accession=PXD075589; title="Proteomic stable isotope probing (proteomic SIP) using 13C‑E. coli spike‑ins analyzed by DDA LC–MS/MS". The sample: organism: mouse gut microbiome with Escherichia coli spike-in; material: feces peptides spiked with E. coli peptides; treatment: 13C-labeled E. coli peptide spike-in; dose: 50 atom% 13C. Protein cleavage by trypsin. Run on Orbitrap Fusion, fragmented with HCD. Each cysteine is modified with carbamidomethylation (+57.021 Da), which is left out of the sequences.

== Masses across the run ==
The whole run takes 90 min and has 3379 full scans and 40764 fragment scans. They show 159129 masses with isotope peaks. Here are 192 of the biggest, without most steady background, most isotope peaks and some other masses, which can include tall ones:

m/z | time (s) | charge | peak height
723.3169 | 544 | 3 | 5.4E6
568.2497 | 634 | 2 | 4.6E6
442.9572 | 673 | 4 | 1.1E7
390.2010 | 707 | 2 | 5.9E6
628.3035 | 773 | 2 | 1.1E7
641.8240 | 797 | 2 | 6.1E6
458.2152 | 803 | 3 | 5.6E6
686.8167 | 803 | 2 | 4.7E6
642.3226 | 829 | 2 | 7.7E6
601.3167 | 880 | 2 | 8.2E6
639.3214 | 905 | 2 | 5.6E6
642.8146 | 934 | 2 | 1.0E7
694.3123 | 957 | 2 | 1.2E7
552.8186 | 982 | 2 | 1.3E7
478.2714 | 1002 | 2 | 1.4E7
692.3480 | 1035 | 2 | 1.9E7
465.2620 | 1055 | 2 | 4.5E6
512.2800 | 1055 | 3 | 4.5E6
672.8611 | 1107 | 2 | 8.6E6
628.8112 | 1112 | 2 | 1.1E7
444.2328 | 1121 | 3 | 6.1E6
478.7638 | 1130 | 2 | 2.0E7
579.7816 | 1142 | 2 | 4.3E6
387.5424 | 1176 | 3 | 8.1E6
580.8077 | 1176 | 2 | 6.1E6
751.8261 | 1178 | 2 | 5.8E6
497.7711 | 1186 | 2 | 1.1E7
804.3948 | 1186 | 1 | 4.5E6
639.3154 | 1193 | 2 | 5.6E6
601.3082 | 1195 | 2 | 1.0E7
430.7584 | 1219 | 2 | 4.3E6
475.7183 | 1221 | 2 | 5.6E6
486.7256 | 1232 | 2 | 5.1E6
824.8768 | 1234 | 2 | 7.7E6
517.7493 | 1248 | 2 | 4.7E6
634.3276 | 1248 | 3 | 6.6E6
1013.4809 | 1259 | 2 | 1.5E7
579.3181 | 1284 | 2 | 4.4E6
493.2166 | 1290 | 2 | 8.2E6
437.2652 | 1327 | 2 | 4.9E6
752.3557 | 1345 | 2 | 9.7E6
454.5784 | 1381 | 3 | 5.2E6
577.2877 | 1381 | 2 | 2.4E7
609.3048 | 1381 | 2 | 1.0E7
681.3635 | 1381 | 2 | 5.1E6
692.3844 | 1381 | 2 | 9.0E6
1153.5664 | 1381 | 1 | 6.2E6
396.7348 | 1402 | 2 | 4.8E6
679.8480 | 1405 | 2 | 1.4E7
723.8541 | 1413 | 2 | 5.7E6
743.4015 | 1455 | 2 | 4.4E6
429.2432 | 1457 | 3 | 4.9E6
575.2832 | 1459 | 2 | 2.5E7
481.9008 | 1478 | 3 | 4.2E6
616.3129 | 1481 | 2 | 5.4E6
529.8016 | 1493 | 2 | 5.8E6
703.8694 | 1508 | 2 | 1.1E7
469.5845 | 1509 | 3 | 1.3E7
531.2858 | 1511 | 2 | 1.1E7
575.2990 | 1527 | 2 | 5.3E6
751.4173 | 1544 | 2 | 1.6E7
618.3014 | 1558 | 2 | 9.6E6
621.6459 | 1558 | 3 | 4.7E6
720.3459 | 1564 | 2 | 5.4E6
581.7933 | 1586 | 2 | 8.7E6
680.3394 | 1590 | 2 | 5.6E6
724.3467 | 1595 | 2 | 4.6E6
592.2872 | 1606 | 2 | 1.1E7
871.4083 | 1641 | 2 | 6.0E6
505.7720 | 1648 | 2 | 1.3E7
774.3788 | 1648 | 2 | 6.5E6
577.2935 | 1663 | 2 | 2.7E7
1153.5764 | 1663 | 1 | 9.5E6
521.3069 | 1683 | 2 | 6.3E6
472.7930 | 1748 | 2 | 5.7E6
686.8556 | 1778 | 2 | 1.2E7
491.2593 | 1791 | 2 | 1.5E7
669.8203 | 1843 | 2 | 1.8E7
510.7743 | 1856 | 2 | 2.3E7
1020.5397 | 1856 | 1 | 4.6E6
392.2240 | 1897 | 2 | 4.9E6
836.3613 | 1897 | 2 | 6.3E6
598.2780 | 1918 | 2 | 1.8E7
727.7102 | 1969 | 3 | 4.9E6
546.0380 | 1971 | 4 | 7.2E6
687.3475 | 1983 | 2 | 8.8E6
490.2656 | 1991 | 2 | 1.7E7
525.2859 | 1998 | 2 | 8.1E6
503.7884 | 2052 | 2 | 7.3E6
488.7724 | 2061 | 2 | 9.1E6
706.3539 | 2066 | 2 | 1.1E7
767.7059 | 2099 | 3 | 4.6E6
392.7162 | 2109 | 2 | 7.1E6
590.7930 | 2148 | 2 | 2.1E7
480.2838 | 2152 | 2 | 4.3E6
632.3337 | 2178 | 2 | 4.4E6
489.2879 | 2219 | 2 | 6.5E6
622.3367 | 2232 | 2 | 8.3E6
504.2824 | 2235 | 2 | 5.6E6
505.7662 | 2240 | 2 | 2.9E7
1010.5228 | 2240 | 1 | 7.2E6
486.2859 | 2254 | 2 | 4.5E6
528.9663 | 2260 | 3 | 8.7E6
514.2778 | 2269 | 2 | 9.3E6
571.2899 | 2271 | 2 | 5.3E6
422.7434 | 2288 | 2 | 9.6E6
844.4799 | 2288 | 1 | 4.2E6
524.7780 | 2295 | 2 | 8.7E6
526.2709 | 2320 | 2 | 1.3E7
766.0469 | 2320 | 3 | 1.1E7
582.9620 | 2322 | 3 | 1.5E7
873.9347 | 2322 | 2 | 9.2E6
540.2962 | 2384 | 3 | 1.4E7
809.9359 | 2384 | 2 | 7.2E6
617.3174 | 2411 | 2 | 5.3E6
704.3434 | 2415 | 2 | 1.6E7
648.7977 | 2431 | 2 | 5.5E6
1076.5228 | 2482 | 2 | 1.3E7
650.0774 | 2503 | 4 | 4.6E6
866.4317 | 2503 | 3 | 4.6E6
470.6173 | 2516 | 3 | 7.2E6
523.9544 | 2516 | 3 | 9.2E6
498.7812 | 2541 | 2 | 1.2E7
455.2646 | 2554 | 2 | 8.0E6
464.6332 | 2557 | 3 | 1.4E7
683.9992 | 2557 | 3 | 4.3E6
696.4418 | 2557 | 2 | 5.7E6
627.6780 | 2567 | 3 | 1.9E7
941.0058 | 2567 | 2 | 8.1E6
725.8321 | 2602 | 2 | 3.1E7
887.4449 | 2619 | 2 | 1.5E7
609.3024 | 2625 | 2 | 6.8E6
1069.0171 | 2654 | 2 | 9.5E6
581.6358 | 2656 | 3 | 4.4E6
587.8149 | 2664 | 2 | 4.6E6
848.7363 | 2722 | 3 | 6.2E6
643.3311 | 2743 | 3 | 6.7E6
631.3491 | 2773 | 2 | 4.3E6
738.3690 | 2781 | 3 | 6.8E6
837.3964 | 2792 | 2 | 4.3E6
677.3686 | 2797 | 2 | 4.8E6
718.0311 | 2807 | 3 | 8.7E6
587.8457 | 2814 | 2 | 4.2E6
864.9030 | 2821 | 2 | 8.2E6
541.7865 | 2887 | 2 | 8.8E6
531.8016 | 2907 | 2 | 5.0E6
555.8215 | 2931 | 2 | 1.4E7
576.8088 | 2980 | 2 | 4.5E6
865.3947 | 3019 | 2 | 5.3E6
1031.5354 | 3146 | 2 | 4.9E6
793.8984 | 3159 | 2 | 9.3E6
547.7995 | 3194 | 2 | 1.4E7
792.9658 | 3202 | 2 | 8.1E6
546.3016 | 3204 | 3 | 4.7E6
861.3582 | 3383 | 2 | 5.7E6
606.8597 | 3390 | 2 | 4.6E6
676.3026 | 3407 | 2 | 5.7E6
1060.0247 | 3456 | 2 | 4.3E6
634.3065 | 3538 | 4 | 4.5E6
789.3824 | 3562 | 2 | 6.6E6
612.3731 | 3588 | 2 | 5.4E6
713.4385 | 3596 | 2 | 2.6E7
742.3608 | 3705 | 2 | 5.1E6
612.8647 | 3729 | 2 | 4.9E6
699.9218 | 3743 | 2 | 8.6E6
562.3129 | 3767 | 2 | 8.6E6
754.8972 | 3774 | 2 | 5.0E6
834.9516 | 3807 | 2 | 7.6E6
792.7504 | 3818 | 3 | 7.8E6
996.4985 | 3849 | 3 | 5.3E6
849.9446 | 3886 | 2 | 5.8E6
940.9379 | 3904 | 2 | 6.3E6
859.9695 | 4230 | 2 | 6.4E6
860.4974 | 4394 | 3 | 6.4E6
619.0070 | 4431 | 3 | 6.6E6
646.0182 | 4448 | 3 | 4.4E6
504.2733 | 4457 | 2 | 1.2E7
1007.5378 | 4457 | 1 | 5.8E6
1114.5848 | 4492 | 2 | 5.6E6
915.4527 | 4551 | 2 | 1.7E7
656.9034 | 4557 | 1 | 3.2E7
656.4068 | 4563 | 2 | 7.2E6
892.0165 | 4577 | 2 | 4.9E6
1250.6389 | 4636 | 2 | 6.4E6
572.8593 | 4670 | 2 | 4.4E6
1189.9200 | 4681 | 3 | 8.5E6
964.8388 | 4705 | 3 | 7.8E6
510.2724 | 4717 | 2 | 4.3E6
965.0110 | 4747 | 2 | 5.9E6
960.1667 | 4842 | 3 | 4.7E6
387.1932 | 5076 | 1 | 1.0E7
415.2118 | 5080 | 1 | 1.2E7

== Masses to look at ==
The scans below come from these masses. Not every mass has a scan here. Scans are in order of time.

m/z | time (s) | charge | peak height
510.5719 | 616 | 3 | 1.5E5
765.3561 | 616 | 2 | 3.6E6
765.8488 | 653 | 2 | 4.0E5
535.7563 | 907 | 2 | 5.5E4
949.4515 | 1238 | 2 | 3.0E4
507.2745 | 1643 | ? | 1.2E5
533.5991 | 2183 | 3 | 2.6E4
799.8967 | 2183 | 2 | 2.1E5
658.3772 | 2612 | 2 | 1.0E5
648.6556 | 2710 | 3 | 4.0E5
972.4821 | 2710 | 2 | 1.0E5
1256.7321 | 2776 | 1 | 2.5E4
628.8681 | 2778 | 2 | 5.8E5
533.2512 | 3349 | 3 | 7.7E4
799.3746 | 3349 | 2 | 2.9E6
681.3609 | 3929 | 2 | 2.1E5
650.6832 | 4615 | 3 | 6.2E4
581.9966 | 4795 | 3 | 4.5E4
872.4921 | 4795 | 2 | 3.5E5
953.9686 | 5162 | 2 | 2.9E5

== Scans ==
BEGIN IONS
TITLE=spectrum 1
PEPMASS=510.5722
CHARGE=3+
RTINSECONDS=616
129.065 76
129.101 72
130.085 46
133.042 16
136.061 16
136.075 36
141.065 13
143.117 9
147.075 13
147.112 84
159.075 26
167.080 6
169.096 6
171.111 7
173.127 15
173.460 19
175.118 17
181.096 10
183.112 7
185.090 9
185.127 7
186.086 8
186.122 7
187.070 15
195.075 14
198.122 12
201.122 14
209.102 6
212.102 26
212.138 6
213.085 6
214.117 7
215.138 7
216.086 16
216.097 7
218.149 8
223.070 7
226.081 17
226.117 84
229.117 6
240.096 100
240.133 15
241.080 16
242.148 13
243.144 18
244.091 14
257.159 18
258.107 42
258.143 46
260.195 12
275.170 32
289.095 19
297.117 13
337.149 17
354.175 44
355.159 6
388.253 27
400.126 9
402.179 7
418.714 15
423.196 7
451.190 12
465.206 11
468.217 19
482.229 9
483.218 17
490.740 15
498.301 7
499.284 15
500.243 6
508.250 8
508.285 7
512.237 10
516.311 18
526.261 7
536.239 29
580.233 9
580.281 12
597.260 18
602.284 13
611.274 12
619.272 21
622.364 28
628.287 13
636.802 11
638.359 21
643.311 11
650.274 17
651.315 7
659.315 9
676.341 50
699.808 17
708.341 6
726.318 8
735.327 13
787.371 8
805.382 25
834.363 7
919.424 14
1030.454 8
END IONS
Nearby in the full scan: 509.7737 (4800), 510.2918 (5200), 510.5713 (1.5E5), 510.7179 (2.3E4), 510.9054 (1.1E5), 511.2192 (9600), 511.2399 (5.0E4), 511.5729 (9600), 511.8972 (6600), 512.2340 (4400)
Ions assigned: y1-H2O 129.10, y1-NH3 130.09, immonium C(cam) 133.04, y1 147.11, b2-H2O 240.10, b2-NH3 241.08, y2-H2O 257.16, b2 258.11, y2-NH3 258.14, y2 275.17, b3-H2O 337.15, int(QPQ) 354.18, b3 355.16, y3 388.25, int(CQI) 402.18, b4-H2O 465.21, int(PQQN) 468.22, int(QPQQ) 482.23, b4 483.22, y4-H2O 498.30, y4-NH3 499.28, y4 516.31, int(PQQNE) 597.26, b5 611.27, y10-NH3^2+ 628.29, y10^2+ 636.80, y5-NH3 659.32, y5 676.34, y6-H2O 787.37, y6 805.38, y7 919.42, y8-NH3 1030.45
Candidate: EQPQQNECQIQK
Chance of being right: 0.99

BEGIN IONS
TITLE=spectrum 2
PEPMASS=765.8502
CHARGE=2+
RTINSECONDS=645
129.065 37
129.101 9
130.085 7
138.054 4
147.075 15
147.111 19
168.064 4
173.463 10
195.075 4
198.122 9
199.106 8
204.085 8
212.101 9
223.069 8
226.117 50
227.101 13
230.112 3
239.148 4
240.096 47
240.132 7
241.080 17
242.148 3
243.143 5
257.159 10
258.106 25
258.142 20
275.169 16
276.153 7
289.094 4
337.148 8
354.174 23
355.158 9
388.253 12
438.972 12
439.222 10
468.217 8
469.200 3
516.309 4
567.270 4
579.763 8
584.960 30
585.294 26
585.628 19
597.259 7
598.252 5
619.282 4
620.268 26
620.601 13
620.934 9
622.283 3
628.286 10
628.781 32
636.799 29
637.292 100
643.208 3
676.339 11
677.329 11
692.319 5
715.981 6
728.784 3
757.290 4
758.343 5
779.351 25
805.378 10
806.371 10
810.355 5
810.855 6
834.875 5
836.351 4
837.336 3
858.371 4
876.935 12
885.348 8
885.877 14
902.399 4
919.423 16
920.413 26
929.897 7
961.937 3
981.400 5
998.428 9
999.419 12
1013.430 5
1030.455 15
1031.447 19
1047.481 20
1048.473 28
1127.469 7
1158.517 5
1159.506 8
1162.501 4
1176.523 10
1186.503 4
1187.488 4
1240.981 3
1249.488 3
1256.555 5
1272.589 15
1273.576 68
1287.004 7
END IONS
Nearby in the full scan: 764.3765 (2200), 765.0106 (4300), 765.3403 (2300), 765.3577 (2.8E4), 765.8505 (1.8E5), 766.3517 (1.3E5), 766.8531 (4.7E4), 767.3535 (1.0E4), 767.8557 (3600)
Ions assigned: y1-H2O 129.10, y1-NH3 130.09, y1 147.11, int(QP-CO) 198.12, int(QP) 226.12, a2 230.11, b2-H2O 240.10, b2-NH3 241.08, int(QI) 242.15, y2-H2O 257.16, b2 258.11, y2-NH3 258.14, y2 275.17, int(CQ) 289.09, b3-H2O 337.15, int(QPQ) 354.17, b3 355.16, y3 388.25, int(PQQN(deam)) 469.20, y4 516.31, y9-H2O^2+ 579.76, y10-H2O^2+ 628.29, y10-NH3^2+ 628.78, y10^2+ 637.29, y5 676.34, y11-H2O^2+ 692.32, y6 805.38, b7-H2O 837.34, y7-H2O 902.40, y7 920.41, y8-H2O 1030.46, y8-NH3 1031.45, y8 1048.47, y9-H2O 1158.52, y9-NH3 1159.51, y9 1176.52, y10-NH3 1256.56, y10 1273.58
Candidate: EQPQQN(deam)ECQIQK
Chance of being right: 0.45
Close rivals: EQPQQ(deam)NECQIQK [0.40]; EQPQ(deam)QNECQIQK [0.15]
The fragments leave the site open.

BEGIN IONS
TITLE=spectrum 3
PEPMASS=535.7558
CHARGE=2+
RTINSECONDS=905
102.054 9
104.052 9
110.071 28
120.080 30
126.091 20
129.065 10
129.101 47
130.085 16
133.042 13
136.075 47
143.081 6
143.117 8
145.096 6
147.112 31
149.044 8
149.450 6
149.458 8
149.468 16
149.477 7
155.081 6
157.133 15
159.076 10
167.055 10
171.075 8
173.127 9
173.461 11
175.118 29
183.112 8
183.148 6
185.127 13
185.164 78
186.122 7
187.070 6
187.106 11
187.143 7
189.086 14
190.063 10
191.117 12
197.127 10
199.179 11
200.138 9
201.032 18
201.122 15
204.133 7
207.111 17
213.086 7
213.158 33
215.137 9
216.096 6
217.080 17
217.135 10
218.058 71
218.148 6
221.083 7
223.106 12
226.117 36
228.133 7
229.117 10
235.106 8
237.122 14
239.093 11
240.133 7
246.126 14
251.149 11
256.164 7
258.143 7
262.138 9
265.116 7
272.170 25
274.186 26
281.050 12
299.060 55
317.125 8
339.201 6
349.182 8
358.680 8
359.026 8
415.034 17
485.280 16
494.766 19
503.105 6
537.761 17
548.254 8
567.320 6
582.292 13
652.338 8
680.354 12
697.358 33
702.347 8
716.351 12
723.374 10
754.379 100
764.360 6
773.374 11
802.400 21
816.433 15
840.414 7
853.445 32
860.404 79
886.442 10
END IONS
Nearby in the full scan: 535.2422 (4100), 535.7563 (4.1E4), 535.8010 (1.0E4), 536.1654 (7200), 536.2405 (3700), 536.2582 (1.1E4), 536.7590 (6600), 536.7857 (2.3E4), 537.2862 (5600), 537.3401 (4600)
Ions assigned: immonium C(cam) 133.04, y1 175.12, a2 190.06, b2 218.06, y2 272.17, b3 317.13, y6^2+ 349.18, y4 485.28, y5-H2O 582.29, y6 697.36, y7 754.38, y8 853.45
Candidate: GCVGPDNVPR
Chance of being right: 0.99

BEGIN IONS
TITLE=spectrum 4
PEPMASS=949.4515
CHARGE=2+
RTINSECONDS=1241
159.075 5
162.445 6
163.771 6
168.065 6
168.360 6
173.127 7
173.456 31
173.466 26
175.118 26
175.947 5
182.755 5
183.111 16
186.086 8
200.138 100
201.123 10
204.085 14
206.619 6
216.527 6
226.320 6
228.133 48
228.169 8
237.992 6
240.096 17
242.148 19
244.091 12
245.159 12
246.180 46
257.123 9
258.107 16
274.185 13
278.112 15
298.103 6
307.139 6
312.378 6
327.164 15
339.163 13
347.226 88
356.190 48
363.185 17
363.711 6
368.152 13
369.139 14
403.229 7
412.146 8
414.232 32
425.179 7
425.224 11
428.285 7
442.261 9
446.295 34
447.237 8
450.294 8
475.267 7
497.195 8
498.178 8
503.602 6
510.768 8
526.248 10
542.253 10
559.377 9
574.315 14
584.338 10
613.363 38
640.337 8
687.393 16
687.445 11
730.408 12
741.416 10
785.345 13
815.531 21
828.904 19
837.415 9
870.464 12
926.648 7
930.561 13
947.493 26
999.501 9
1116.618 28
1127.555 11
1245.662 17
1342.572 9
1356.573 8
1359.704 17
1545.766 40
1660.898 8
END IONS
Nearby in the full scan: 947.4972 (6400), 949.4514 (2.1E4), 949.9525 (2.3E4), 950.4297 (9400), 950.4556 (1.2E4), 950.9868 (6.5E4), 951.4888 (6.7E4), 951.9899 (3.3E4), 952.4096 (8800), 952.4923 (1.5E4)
Ions assigned: y1 175.12, b2-NH3 240.10, b2 257.12, y2 274.19, b3-NH3 368.15, y3 403.23, b4-NH3 497.20, y5 613.36, y6 741.42, y7 870.46, y8 999.50, y9 1127.56
Candidate: QQQEEQQEEQPLEVR
Chance of being right: 0.90

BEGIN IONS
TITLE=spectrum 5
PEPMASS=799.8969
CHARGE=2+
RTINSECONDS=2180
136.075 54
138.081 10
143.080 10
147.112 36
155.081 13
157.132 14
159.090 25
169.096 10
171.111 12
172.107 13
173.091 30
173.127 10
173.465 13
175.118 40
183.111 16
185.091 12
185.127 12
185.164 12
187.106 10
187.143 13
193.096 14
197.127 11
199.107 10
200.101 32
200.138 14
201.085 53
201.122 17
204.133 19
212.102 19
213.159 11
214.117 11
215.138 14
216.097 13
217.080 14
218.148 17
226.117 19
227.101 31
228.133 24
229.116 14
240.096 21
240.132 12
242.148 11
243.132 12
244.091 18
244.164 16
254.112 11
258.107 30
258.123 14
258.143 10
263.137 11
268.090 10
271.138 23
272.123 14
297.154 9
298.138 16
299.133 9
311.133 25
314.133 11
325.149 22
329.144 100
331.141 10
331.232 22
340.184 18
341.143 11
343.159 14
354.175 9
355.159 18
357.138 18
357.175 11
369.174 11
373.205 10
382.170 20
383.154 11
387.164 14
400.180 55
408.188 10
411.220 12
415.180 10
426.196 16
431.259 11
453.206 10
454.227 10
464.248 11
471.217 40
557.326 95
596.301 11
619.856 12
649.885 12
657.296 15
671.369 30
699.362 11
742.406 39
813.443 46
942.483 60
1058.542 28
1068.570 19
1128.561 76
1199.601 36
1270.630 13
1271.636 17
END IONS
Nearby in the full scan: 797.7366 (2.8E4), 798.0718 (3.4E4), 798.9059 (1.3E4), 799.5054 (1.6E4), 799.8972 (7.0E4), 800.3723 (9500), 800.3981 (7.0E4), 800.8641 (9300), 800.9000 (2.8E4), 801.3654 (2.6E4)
Ions assigned: int(AA) 143.08, y1 147.11, int(LA-CO) 157.13, immonium W 159.09, int(QA-CO) 172.11, a2 173.09, int(LA) 185.13, int(PE-CO) 199.11, int(QA) 200.10, y2-H2O 200.14, b2 201.09, y2-NH3 201.12, int(NP) 212.10, int(EL-CO) 215.14, y2 218.15, int(PE) 227.10, int(EQ-H2O) 240.10, int(EL) 243.13, int(EAA-H2O) 254.11, int(EQ) 258.11, int(AW) 258.12, int(QAA) 271.14, int(EAA) 272.12, b3-H2O 311.13, b3 329.14, y3 331.23, int(PEL) 340.18, int(NPE) 341.14, int(AANP) 354.18, b4-H2O 382.17, b4-NH3 383.15, int(AWE) 387.16, b4 400.18, int(PELA) 411.22, b5-H2O 453.21, int(NPEL) 454.23, b5 471.22, y5 557.33, b6 657.30, y6 671.37, y7 742.41, y8 813.44, y9 942.48, y10 1128.56, y11 1199.60, y12 1270.63, y12 isotope 1271.64
Candidate: AEQAAWEAANPELAK
Chance of being right: 0.99

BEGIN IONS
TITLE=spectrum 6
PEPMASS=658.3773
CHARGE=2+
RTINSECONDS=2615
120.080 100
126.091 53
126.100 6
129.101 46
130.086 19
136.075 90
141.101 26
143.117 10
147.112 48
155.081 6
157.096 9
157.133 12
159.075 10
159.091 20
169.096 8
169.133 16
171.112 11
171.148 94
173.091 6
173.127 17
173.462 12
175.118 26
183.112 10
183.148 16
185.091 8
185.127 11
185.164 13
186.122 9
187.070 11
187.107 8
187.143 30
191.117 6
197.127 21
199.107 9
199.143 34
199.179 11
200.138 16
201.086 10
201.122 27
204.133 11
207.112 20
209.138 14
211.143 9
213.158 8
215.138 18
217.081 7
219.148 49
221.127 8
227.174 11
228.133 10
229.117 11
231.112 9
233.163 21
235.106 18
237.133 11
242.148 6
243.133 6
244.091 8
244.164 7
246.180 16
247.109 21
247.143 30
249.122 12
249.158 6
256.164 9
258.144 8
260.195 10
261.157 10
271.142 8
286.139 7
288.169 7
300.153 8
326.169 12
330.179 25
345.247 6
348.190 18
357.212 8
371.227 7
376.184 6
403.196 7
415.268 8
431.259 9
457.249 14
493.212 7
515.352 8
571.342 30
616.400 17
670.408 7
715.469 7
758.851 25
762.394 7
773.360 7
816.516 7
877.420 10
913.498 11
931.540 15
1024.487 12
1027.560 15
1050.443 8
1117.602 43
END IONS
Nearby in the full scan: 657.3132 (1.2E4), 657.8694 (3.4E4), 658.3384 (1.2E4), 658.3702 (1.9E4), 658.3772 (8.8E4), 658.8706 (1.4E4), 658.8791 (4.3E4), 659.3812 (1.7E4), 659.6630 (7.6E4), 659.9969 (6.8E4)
Ions assigned: y1-H2O 129.10, y1-NH3 130.09, y1 147.11, a2 171.15, b2 199.14, y2 246.18, b3 256.16, y3 345.25, y5 515.35, y6 616.40, y7 715.47, y8 816.52, y9 931.54, y11 1117.60
Candidate: VVGEDTVTGLVVK
Chance of being right: 0.99

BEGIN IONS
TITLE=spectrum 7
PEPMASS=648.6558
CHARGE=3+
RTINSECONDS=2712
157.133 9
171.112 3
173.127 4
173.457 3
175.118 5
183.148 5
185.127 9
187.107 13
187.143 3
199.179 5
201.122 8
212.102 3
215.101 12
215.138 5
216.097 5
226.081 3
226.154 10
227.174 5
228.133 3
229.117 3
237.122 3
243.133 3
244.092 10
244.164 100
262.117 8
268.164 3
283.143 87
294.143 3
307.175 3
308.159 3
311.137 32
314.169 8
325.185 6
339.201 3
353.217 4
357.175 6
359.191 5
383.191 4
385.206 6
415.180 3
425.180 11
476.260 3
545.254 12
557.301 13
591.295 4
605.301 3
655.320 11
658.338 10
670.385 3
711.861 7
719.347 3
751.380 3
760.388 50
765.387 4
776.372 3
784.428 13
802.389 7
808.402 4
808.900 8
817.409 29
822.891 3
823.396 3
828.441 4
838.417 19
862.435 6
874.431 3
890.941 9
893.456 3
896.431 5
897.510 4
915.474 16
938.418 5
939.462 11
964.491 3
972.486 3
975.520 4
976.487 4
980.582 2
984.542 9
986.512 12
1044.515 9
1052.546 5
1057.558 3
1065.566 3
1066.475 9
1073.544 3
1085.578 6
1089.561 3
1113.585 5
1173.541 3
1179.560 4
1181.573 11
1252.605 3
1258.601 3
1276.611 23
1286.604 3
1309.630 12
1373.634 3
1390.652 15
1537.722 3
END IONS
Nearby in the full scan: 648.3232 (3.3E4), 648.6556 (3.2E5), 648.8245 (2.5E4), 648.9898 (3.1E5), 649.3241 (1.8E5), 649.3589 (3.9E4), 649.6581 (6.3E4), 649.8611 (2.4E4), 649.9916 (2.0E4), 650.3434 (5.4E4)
Ions assigned: int(IG) 171.11, int(LI-CO) 199.18, int(NP) 212.10, y2-H2O 226.15, int(LI) 227.17, y2 244.16, int(FN) 262.12, int(PIG) 268.16, a2 283.14, b2 311.14, int(NPI) 325.19, int(PIGA) 339.20, y3 359.19, int(IGED) 415.18, b3 425.18, int(PIGAH) 476.26, y5 545.25, y11^2+ 591.30, int(PIGAHE) 605.30, y13^2+ 655.32, y6 658.34, y14^2+ 711.86, y15-H2O^2+ 751.38, y15^2+ 760.39, y16-H2O^2+ 808.40, y16-NH3^2+ 808.90, y16^2+ 817.41, y8 828.44, y17^2+ 890.94, y9 915.47, y10 1044.52, y11 1181.57, y12 1252.61, b12 1286.60, y13 1309.63
Candidate: YFNPIGAHESGLIGEDPK
Chance of being right: 0.99
Another precursor seems to contribute: NEITPGNFTFR/2 at m/z 648.32, with y1 175.12, b2 244.09, b3 357.18, y7 838.42, y8 939.46, y9 1052.55

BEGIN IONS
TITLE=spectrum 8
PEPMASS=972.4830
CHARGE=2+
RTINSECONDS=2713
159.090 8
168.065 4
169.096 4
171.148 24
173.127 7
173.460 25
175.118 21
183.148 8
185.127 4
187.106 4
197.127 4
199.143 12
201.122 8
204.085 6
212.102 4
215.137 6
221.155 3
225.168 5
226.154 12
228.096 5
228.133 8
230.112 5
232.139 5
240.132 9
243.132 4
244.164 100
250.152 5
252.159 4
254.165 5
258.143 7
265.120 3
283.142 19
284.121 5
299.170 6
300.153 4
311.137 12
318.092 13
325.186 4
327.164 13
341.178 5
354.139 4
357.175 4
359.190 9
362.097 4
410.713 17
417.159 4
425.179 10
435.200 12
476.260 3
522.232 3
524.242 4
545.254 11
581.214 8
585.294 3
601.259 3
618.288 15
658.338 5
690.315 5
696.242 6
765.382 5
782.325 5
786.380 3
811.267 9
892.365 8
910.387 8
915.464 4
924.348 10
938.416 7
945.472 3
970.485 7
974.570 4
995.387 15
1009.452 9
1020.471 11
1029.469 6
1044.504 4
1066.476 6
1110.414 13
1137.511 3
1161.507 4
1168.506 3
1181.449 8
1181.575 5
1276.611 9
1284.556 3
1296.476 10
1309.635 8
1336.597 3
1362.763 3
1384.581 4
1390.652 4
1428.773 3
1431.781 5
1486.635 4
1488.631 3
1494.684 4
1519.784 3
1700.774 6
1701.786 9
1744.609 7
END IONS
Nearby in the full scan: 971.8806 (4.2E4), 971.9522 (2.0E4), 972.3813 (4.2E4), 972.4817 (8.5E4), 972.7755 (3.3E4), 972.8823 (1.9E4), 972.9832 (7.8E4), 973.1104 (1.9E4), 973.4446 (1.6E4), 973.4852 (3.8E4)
Same neutral mass as scan 7, in a different charge state and at about the same time. The peaks in common include that scan's y2, y3, y5, y6, y9, y10, y11 and y13.
Ions assigned: y2-H2O 226.15, int(SGL-H2O) 240.13, y2 244.16, int(SGL) 258.14, a2 283.14, int(IGE) 300.15, b2 311.14, int(NPI) 325.19, y3-H2O 341.18, int(HES) 354.14, y3 359.19, b3 425.18, int(PIGAH) 476.26, b4 522.23, y5 545.25, b5-NH3 618.29, y6 658.34, y9 915.46, b9 1029.47, y10 1044.50, y11 1181.58, y13 1309.64, y15 1519.78, b16 1700.77, b16 isotope 1701.79
Candidate: YFNPIGAHESGLIGEDPK
Chance of being right: 0.99
Another precursor seems to contribute: WEGDGNGHCPVLVGTQAQVQEEYEGR/3 at m/z 972.44, with y1 175.12, y2 232.14, y4 524.24, y6 782.33, y7 910.39, y8 1009.45, y9 1137.51, y11 1336.60

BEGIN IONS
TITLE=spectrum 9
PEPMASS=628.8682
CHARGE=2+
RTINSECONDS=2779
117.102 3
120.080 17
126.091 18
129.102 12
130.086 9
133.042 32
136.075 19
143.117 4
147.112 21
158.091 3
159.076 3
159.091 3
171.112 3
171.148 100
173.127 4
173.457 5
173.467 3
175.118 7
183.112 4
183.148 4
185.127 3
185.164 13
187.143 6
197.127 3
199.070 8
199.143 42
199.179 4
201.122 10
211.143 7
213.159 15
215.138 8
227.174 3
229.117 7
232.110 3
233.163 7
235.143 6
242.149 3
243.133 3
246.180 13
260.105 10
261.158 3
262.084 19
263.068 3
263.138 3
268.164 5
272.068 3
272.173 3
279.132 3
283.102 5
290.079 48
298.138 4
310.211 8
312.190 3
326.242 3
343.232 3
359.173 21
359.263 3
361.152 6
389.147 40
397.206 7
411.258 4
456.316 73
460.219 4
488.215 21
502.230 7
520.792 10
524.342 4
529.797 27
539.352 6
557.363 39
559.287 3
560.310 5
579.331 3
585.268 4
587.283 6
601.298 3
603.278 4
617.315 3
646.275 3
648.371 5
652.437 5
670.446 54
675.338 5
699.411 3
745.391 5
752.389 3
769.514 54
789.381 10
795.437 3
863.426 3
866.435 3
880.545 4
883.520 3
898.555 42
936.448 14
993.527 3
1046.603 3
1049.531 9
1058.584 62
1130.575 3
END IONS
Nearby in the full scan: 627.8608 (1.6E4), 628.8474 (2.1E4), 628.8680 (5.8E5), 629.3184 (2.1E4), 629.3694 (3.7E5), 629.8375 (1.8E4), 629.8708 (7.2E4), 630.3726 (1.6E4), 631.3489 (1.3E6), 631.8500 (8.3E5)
Ions assigned: y1-H2O 129.10, y1-NH3 130.09, immonium C(cam) 133.04, y1 147.11, a2 171.15, int(PL-CO) 183.15, int(VL-CO) 185.16, int(LT-CO) 187.14, int(LT-H2O) 197.13, b2 199.14, int(EV-CO) 201.12, int(PL) 211.14, int(VL) 213.16, int(LT) 215.14, int(EV) 229.12, int(VC-CO) 232.11, y2 246.18, int(VC) 260.11, int(CE-CO) 262.08, int(CE-H2O) 272.07, int(CE) 290.08, int(PLV) 310.21, int(LTP) 312.19, b3 359.17, y3 359.26, int(VCE) 389.15, int(VLTP) 411.26, y4 456.32, a4 460.22, b4 488.22, int(CEVL) 502.23, y9-H2O^2+ 520.79, y9^2+ 529.80, y5-H2O 539.35, y5 557.36, a5 559.29, y10^2+ 579.33, b5 587.28, y6-H2O 652.44, y6 670.45, y7 769.51, y8-H2O 880.55, y8 898.56, y9 1058.58
Candidate: VVCEVLTPLVK
Chance of being right: 0.99

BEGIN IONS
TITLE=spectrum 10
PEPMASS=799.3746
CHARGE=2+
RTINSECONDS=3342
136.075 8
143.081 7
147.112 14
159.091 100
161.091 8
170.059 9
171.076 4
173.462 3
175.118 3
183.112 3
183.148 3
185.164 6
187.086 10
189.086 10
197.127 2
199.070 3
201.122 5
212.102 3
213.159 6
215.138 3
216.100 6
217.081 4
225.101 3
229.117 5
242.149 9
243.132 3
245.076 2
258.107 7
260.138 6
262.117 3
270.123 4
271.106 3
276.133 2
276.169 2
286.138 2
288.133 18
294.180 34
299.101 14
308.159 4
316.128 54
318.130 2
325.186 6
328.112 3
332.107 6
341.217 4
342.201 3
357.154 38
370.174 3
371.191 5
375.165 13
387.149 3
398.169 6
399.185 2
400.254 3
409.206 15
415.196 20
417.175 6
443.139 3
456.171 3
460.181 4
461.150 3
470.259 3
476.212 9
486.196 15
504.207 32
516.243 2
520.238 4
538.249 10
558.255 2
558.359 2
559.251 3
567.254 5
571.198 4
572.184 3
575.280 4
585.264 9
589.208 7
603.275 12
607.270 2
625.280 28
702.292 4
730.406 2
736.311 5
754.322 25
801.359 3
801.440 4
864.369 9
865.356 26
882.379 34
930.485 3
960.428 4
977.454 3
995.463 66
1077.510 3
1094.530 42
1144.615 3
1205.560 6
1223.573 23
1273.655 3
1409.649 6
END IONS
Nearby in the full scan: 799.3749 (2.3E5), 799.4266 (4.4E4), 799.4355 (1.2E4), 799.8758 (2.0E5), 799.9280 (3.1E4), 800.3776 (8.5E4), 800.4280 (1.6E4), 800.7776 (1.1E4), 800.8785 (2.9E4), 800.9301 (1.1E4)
Ions assigned: y1 147.11, immonium W 159.09, a2 161.09, b2-H2O 171.08, int(VI-CO) 185.16, b2 189.09, int(ES-H2O) 199.07, int(EV-CO) 201.12, int(VI) 213.16, int(ES) 217.08, int(EV) 229.12, int(IQ) 242.15, int(ED) 245.08, int(QE) 258.11, int(TW-CO) 260.14, int(TW-H2O) 270.12, y2-H2O 276.17, int(TW) 288.13, y2 294.18, int(WE) 316.13, int(SED) 332.11, int(VIQ) 341.22, int(EVI) 342.20, b3-H2O 357.15, int(IQE) 371.19, b3 375.17, y3 409.21, int(WEV) 415.20, int(TWE) 417.18, int(ESED) 461.15, int(EVIQ) 470.26, a4 476.21, b4-H2O 486.20, b4 504.21, int(TWEV) 516.24, y4-H2O 520.24, y4 538.25, a5 575.28, b5-H2O 585.26, b5 603.28, y5-H2O 607.27, y5 625.28, y6-H2O 736.31, y6 754.32, y7-H2O 864.37, y7-NH3 865.36, y7 882.38, y8-H2O 977.45, y8 995.46, y9-NH3 1077.51, y9 1094.53, y10-H2O 1205.56, y10 1223.57, y11 1409.65
Candidate: STWEVIQESEDFK
Chance of being right: 0.99

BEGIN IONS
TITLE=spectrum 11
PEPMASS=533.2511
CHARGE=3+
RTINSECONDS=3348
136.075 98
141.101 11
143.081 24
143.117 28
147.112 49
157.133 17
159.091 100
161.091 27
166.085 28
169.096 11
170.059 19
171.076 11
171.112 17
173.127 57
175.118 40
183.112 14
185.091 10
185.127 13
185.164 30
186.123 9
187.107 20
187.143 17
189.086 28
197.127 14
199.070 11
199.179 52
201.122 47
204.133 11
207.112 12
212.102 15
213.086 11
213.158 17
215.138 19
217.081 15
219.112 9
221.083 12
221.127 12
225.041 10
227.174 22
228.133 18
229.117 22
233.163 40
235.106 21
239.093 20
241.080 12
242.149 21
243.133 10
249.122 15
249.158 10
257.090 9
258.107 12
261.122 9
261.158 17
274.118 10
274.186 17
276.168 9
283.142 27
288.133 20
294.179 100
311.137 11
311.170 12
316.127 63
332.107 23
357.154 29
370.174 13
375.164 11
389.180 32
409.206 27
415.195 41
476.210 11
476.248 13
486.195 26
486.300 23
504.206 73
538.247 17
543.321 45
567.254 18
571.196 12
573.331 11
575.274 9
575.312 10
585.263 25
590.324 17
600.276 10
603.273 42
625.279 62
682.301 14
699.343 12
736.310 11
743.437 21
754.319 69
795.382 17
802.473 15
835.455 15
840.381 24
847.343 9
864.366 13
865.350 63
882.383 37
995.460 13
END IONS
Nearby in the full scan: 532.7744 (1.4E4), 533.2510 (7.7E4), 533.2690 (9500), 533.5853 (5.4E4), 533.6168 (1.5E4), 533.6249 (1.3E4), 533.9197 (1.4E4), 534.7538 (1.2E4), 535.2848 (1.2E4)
Same neutral mass as scan 10, in a different charge state and at about the same time. The peaks in common include scan 10's y1, y2, y3, y4, y5, y6, y7 and y8.
Ions assigned: y1 147.11, immonium W 159.09, a2 161.09, b2-H2O 171.08, b2 189.09, y2-H2O 276.17, y2 294.18, int(SED) 332.11, b3-H2O 357.15, b3 375.16, y3 409.21, int(WEV) 415.20, a4 476.21, b4-H2O 486.20, b4 504.21, y4 538.25, a5 575.27, b5-H2O 585.26, b5 603.27, y5 625.28, y6-H2O 736.31, y6 754.32, y7-H2O 864.37, y7-NH3 865.35, y7 882.38, y8 995.46
Candidate: STWEVIQESEDFK
Chance of being right: 0.99

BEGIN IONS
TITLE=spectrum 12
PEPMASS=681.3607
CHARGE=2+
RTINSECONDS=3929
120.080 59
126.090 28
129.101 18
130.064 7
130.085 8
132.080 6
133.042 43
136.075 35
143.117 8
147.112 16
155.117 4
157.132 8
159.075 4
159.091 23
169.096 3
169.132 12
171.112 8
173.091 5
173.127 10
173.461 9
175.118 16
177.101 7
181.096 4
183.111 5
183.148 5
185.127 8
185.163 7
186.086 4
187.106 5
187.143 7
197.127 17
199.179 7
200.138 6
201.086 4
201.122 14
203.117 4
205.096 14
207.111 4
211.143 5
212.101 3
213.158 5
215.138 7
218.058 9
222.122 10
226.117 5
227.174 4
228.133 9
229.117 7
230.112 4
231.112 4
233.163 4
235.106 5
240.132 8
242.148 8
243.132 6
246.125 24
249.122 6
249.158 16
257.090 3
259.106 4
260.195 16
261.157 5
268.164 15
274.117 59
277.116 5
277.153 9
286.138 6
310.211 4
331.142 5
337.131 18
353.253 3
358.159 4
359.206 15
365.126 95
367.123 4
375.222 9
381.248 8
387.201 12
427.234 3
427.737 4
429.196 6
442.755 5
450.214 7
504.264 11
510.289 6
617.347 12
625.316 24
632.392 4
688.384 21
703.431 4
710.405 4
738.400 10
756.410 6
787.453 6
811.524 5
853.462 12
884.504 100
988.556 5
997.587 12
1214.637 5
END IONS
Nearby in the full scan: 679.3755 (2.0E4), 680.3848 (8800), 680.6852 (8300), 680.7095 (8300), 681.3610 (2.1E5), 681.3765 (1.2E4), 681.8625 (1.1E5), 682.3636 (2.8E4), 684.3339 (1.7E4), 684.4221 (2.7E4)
Ions assigned: immonium F 120.08, y1-H2O 129.10, y1-NH3 130.09, immonium C(cam) 133.04, y1 147.11, a2 177.10, b2 205.10, y2 260.20, int(PVA) 268.16, int(LPV) 310.21, int(GCL) 331.14, a3 337.13, int(LED) 358.16, b3 365.13, y3 375.22, int(LPVA) 381.25, int(ALED) 429.20, y8^2+ 442.76, y4 504.26, int(PVALE) 510.29, y5 617.35, int(PVALED) 625.32, y6 688.38, y7 787.45, y8 884.50, y9 997.59, y11 1214.64
Candidate: FGCLPVALEDLK
Chance of being right: 0.99

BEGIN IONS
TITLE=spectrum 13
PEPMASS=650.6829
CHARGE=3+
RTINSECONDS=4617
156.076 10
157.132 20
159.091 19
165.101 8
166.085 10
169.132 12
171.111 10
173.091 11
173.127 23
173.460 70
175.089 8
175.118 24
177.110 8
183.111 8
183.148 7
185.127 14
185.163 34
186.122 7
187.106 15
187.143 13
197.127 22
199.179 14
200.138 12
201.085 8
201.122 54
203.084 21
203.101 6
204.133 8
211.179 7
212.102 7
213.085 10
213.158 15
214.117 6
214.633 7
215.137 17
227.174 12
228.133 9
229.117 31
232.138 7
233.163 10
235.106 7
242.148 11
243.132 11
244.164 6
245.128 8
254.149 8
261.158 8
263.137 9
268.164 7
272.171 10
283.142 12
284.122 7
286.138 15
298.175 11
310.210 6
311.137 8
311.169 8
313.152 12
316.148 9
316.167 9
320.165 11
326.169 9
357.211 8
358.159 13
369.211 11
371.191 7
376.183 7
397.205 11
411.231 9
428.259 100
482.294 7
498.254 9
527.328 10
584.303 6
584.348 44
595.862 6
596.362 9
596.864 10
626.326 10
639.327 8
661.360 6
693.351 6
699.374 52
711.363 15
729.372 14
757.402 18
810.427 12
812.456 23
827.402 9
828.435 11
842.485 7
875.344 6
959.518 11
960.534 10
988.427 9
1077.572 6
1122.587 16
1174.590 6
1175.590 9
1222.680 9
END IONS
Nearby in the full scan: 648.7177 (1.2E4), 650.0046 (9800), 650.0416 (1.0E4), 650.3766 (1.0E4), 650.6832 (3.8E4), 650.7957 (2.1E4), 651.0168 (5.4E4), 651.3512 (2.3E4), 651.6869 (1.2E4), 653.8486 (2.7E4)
Ions assigned: a2 173.09, y1 175.12, b2 201.09, y4^2+ 214.63, y2 232.14, int(GVP) 254.15, b3-H2O 284.12, int(LDG) 286.14, int(FLD) 376.18, b4-H2O 397.21, y4-NH3 411.23, y4 428.26, b5-H2O 498.25, y5 527.33, y6 584.35, y7 699.37, b7-H2O 711.36, b7 729.37, b8-H2O 810.43, y8 812.46, b8 828.44, y9 959.52, y10 1122.59
Candidate: EATLTNVVYFLDGVPVGR
Chance of being right: 0.99

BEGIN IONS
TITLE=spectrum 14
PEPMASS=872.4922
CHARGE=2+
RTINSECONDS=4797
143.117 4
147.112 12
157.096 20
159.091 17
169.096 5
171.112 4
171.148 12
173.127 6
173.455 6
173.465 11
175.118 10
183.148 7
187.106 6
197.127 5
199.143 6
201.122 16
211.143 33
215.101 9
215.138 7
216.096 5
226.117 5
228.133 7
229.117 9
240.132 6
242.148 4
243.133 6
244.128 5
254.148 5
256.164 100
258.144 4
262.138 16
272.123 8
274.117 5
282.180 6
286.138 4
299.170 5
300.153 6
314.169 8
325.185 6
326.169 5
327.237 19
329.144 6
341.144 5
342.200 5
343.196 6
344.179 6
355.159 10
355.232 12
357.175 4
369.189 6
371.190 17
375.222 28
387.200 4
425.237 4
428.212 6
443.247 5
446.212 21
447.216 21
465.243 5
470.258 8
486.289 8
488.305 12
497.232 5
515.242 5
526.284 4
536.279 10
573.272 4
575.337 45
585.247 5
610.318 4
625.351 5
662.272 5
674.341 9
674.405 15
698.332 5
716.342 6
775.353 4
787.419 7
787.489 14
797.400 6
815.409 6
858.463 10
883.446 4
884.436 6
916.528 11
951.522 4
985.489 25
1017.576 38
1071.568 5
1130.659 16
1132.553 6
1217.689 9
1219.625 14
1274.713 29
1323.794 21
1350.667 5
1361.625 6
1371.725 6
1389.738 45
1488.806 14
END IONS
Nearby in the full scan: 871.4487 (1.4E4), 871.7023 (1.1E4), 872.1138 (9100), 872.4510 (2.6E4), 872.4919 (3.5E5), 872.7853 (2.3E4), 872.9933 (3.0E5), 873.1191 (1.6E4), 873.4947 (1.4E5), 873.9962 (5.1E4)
Ions assigned: y1 147.11, b2 157.10, int(VS-H2O) 169.10, int(VV-CO) 171.15, int(SL-CO) 173.13, int(VS) 187.11, int(LT-H2O) 197.13, int(VV) 199.14, int(SL) 201.12, int(VD) 215.10, int(LT) 215.14, int(LD) 229.12, int(GSL-H2O) 240.13, int(EL) 243.13, y2-H2O 244.13, b3 256.16, int(GSL) 258.14, y2 262.14, int(VDG) 272.12, int(VVD) 314.17, int(LTE-H2O) 326.17, a4 327.24, int(ELV) 342.20, int(LTE) 344.18, b4 355.23, int(GVVD) 371.19, y3 375.22, int(TELV) 443.25, b5 470.26, y4 488.31, y5 575.34, y6 674.41, y7 787.49, y8 916.53, y9 1017.58, y10 1130.66, y11 1217.69, y12 1274.71, y13-H2O 1371.73, y13 1389.74, y14 1488.81
Candidate: VGVVDGSLTELVSILDK
Chance of being right: 0.99

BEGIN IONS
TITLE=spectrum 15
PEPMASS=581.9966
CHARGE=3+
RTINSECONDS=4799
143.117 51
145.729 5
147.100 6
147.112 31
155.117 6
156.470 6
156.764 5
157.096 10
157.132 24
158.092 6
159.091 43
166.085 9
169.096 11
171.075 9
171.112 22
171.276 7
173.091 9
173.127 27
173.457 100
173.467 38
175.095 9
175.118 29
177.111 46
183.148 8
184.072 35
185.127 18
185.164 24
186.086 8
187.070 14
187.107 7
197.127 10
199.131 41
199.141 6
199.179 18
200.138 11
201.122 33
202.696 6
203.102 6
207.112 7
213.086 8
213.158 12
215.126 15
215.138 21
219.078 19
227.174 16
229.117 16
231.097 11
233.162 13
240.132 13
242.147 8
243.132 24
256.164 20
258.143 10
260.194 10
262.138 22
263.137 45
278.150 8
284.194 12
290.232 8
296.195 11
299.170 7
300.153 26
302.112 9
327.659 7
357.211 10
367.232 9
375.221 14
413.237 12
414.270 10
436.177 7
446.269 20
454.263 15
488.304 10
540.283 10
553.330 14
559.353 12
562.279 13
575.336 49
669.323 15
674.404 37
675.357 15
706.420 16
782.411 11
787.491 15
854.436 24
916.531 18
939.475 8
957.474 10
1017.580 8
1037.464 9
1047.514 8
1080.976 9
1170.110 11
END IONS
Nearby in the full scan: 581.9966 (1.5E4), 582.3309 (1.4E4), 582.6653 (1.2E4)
Same neutral mass as scan 14, in a different charge state and at about the same time. Recurring here: scan 14's y2, y3, y4, y5, y6, y7, y8 and y9.
Ions assigned: y1 147.11, b2 157.10, b3 256.16, y2 262.14, y3-H2O 357.21, y3 375.22, y4 488.30, y5 575.34, y6 674.40, y7 787.49, y8 916.53, b10-H2O 939.48, b10 957.47, y9 1017.58
Candidate: VGVVDGSLTELVSILDK
Chance of being right: 0.99

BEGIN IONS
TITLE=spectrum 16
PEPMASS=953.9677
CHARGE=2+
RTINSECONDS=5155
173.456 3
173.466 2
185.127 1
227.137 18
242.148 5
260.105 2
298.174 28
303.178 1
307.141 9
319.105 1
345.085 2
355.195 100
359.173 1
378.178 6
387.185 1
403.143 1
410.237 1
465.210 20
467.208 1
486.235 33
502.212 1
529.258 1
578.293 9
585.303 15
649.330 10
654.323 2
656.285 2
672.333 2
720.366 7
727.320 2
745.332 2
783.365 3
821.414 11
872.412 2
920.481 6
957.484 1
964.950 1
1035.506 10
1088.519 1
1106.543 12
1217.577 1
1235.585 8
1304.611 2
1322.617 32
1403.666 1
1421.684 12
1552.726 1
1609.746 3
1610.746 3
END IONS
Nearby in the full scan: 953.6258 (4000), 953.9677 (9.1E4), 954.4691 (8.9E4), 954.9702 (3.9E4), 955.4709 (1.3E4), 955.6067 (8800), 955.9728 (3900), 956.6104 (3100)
Ions assigned: none made
Candidate: no confident match

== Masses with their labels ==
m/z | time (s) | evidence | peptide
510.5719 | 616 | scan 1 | EQPQQNECQIQK
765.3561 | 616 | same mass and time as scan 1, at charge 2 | EQPQQNECQIQK
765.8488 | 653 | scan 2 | EQPQQN(deam)ECQIQK (site uncertain)
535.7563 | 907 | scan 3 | GCVGPDNVPR
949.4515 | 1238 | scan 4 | QQQEEQQEEQPLEVR
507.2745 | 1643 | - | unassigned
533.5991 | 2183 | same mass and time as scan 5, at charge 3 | AEQAAWEAANPELAK
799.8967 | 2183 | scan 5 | AEQAAWEAANPELAK
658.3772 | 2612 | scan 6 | VVGEDTVTGLVVK
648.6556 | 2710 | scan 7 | YFNPIGAHESGLIGEDPK
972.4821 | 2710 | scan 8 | YFNPIGAHESGLIGEDPK
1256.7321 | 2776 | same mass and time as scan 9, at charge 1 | VVCEVLTPLVK
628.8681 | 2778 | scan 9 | VVCEVLTPLVK
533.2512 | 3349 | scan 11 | STWEVIQESEDFK
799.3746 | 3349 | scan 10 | STWEVIQESEDFK
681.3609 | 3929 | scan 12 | FGCLPVALEDLK
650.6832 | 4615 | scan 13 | EATLTNVVYFLDGVPVGR
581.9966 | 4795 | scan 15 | VGVVDGSLTELVSILDK
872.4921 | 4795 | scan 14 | VGVVDGSLTELVSILDK
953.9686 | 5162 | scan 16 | unassigned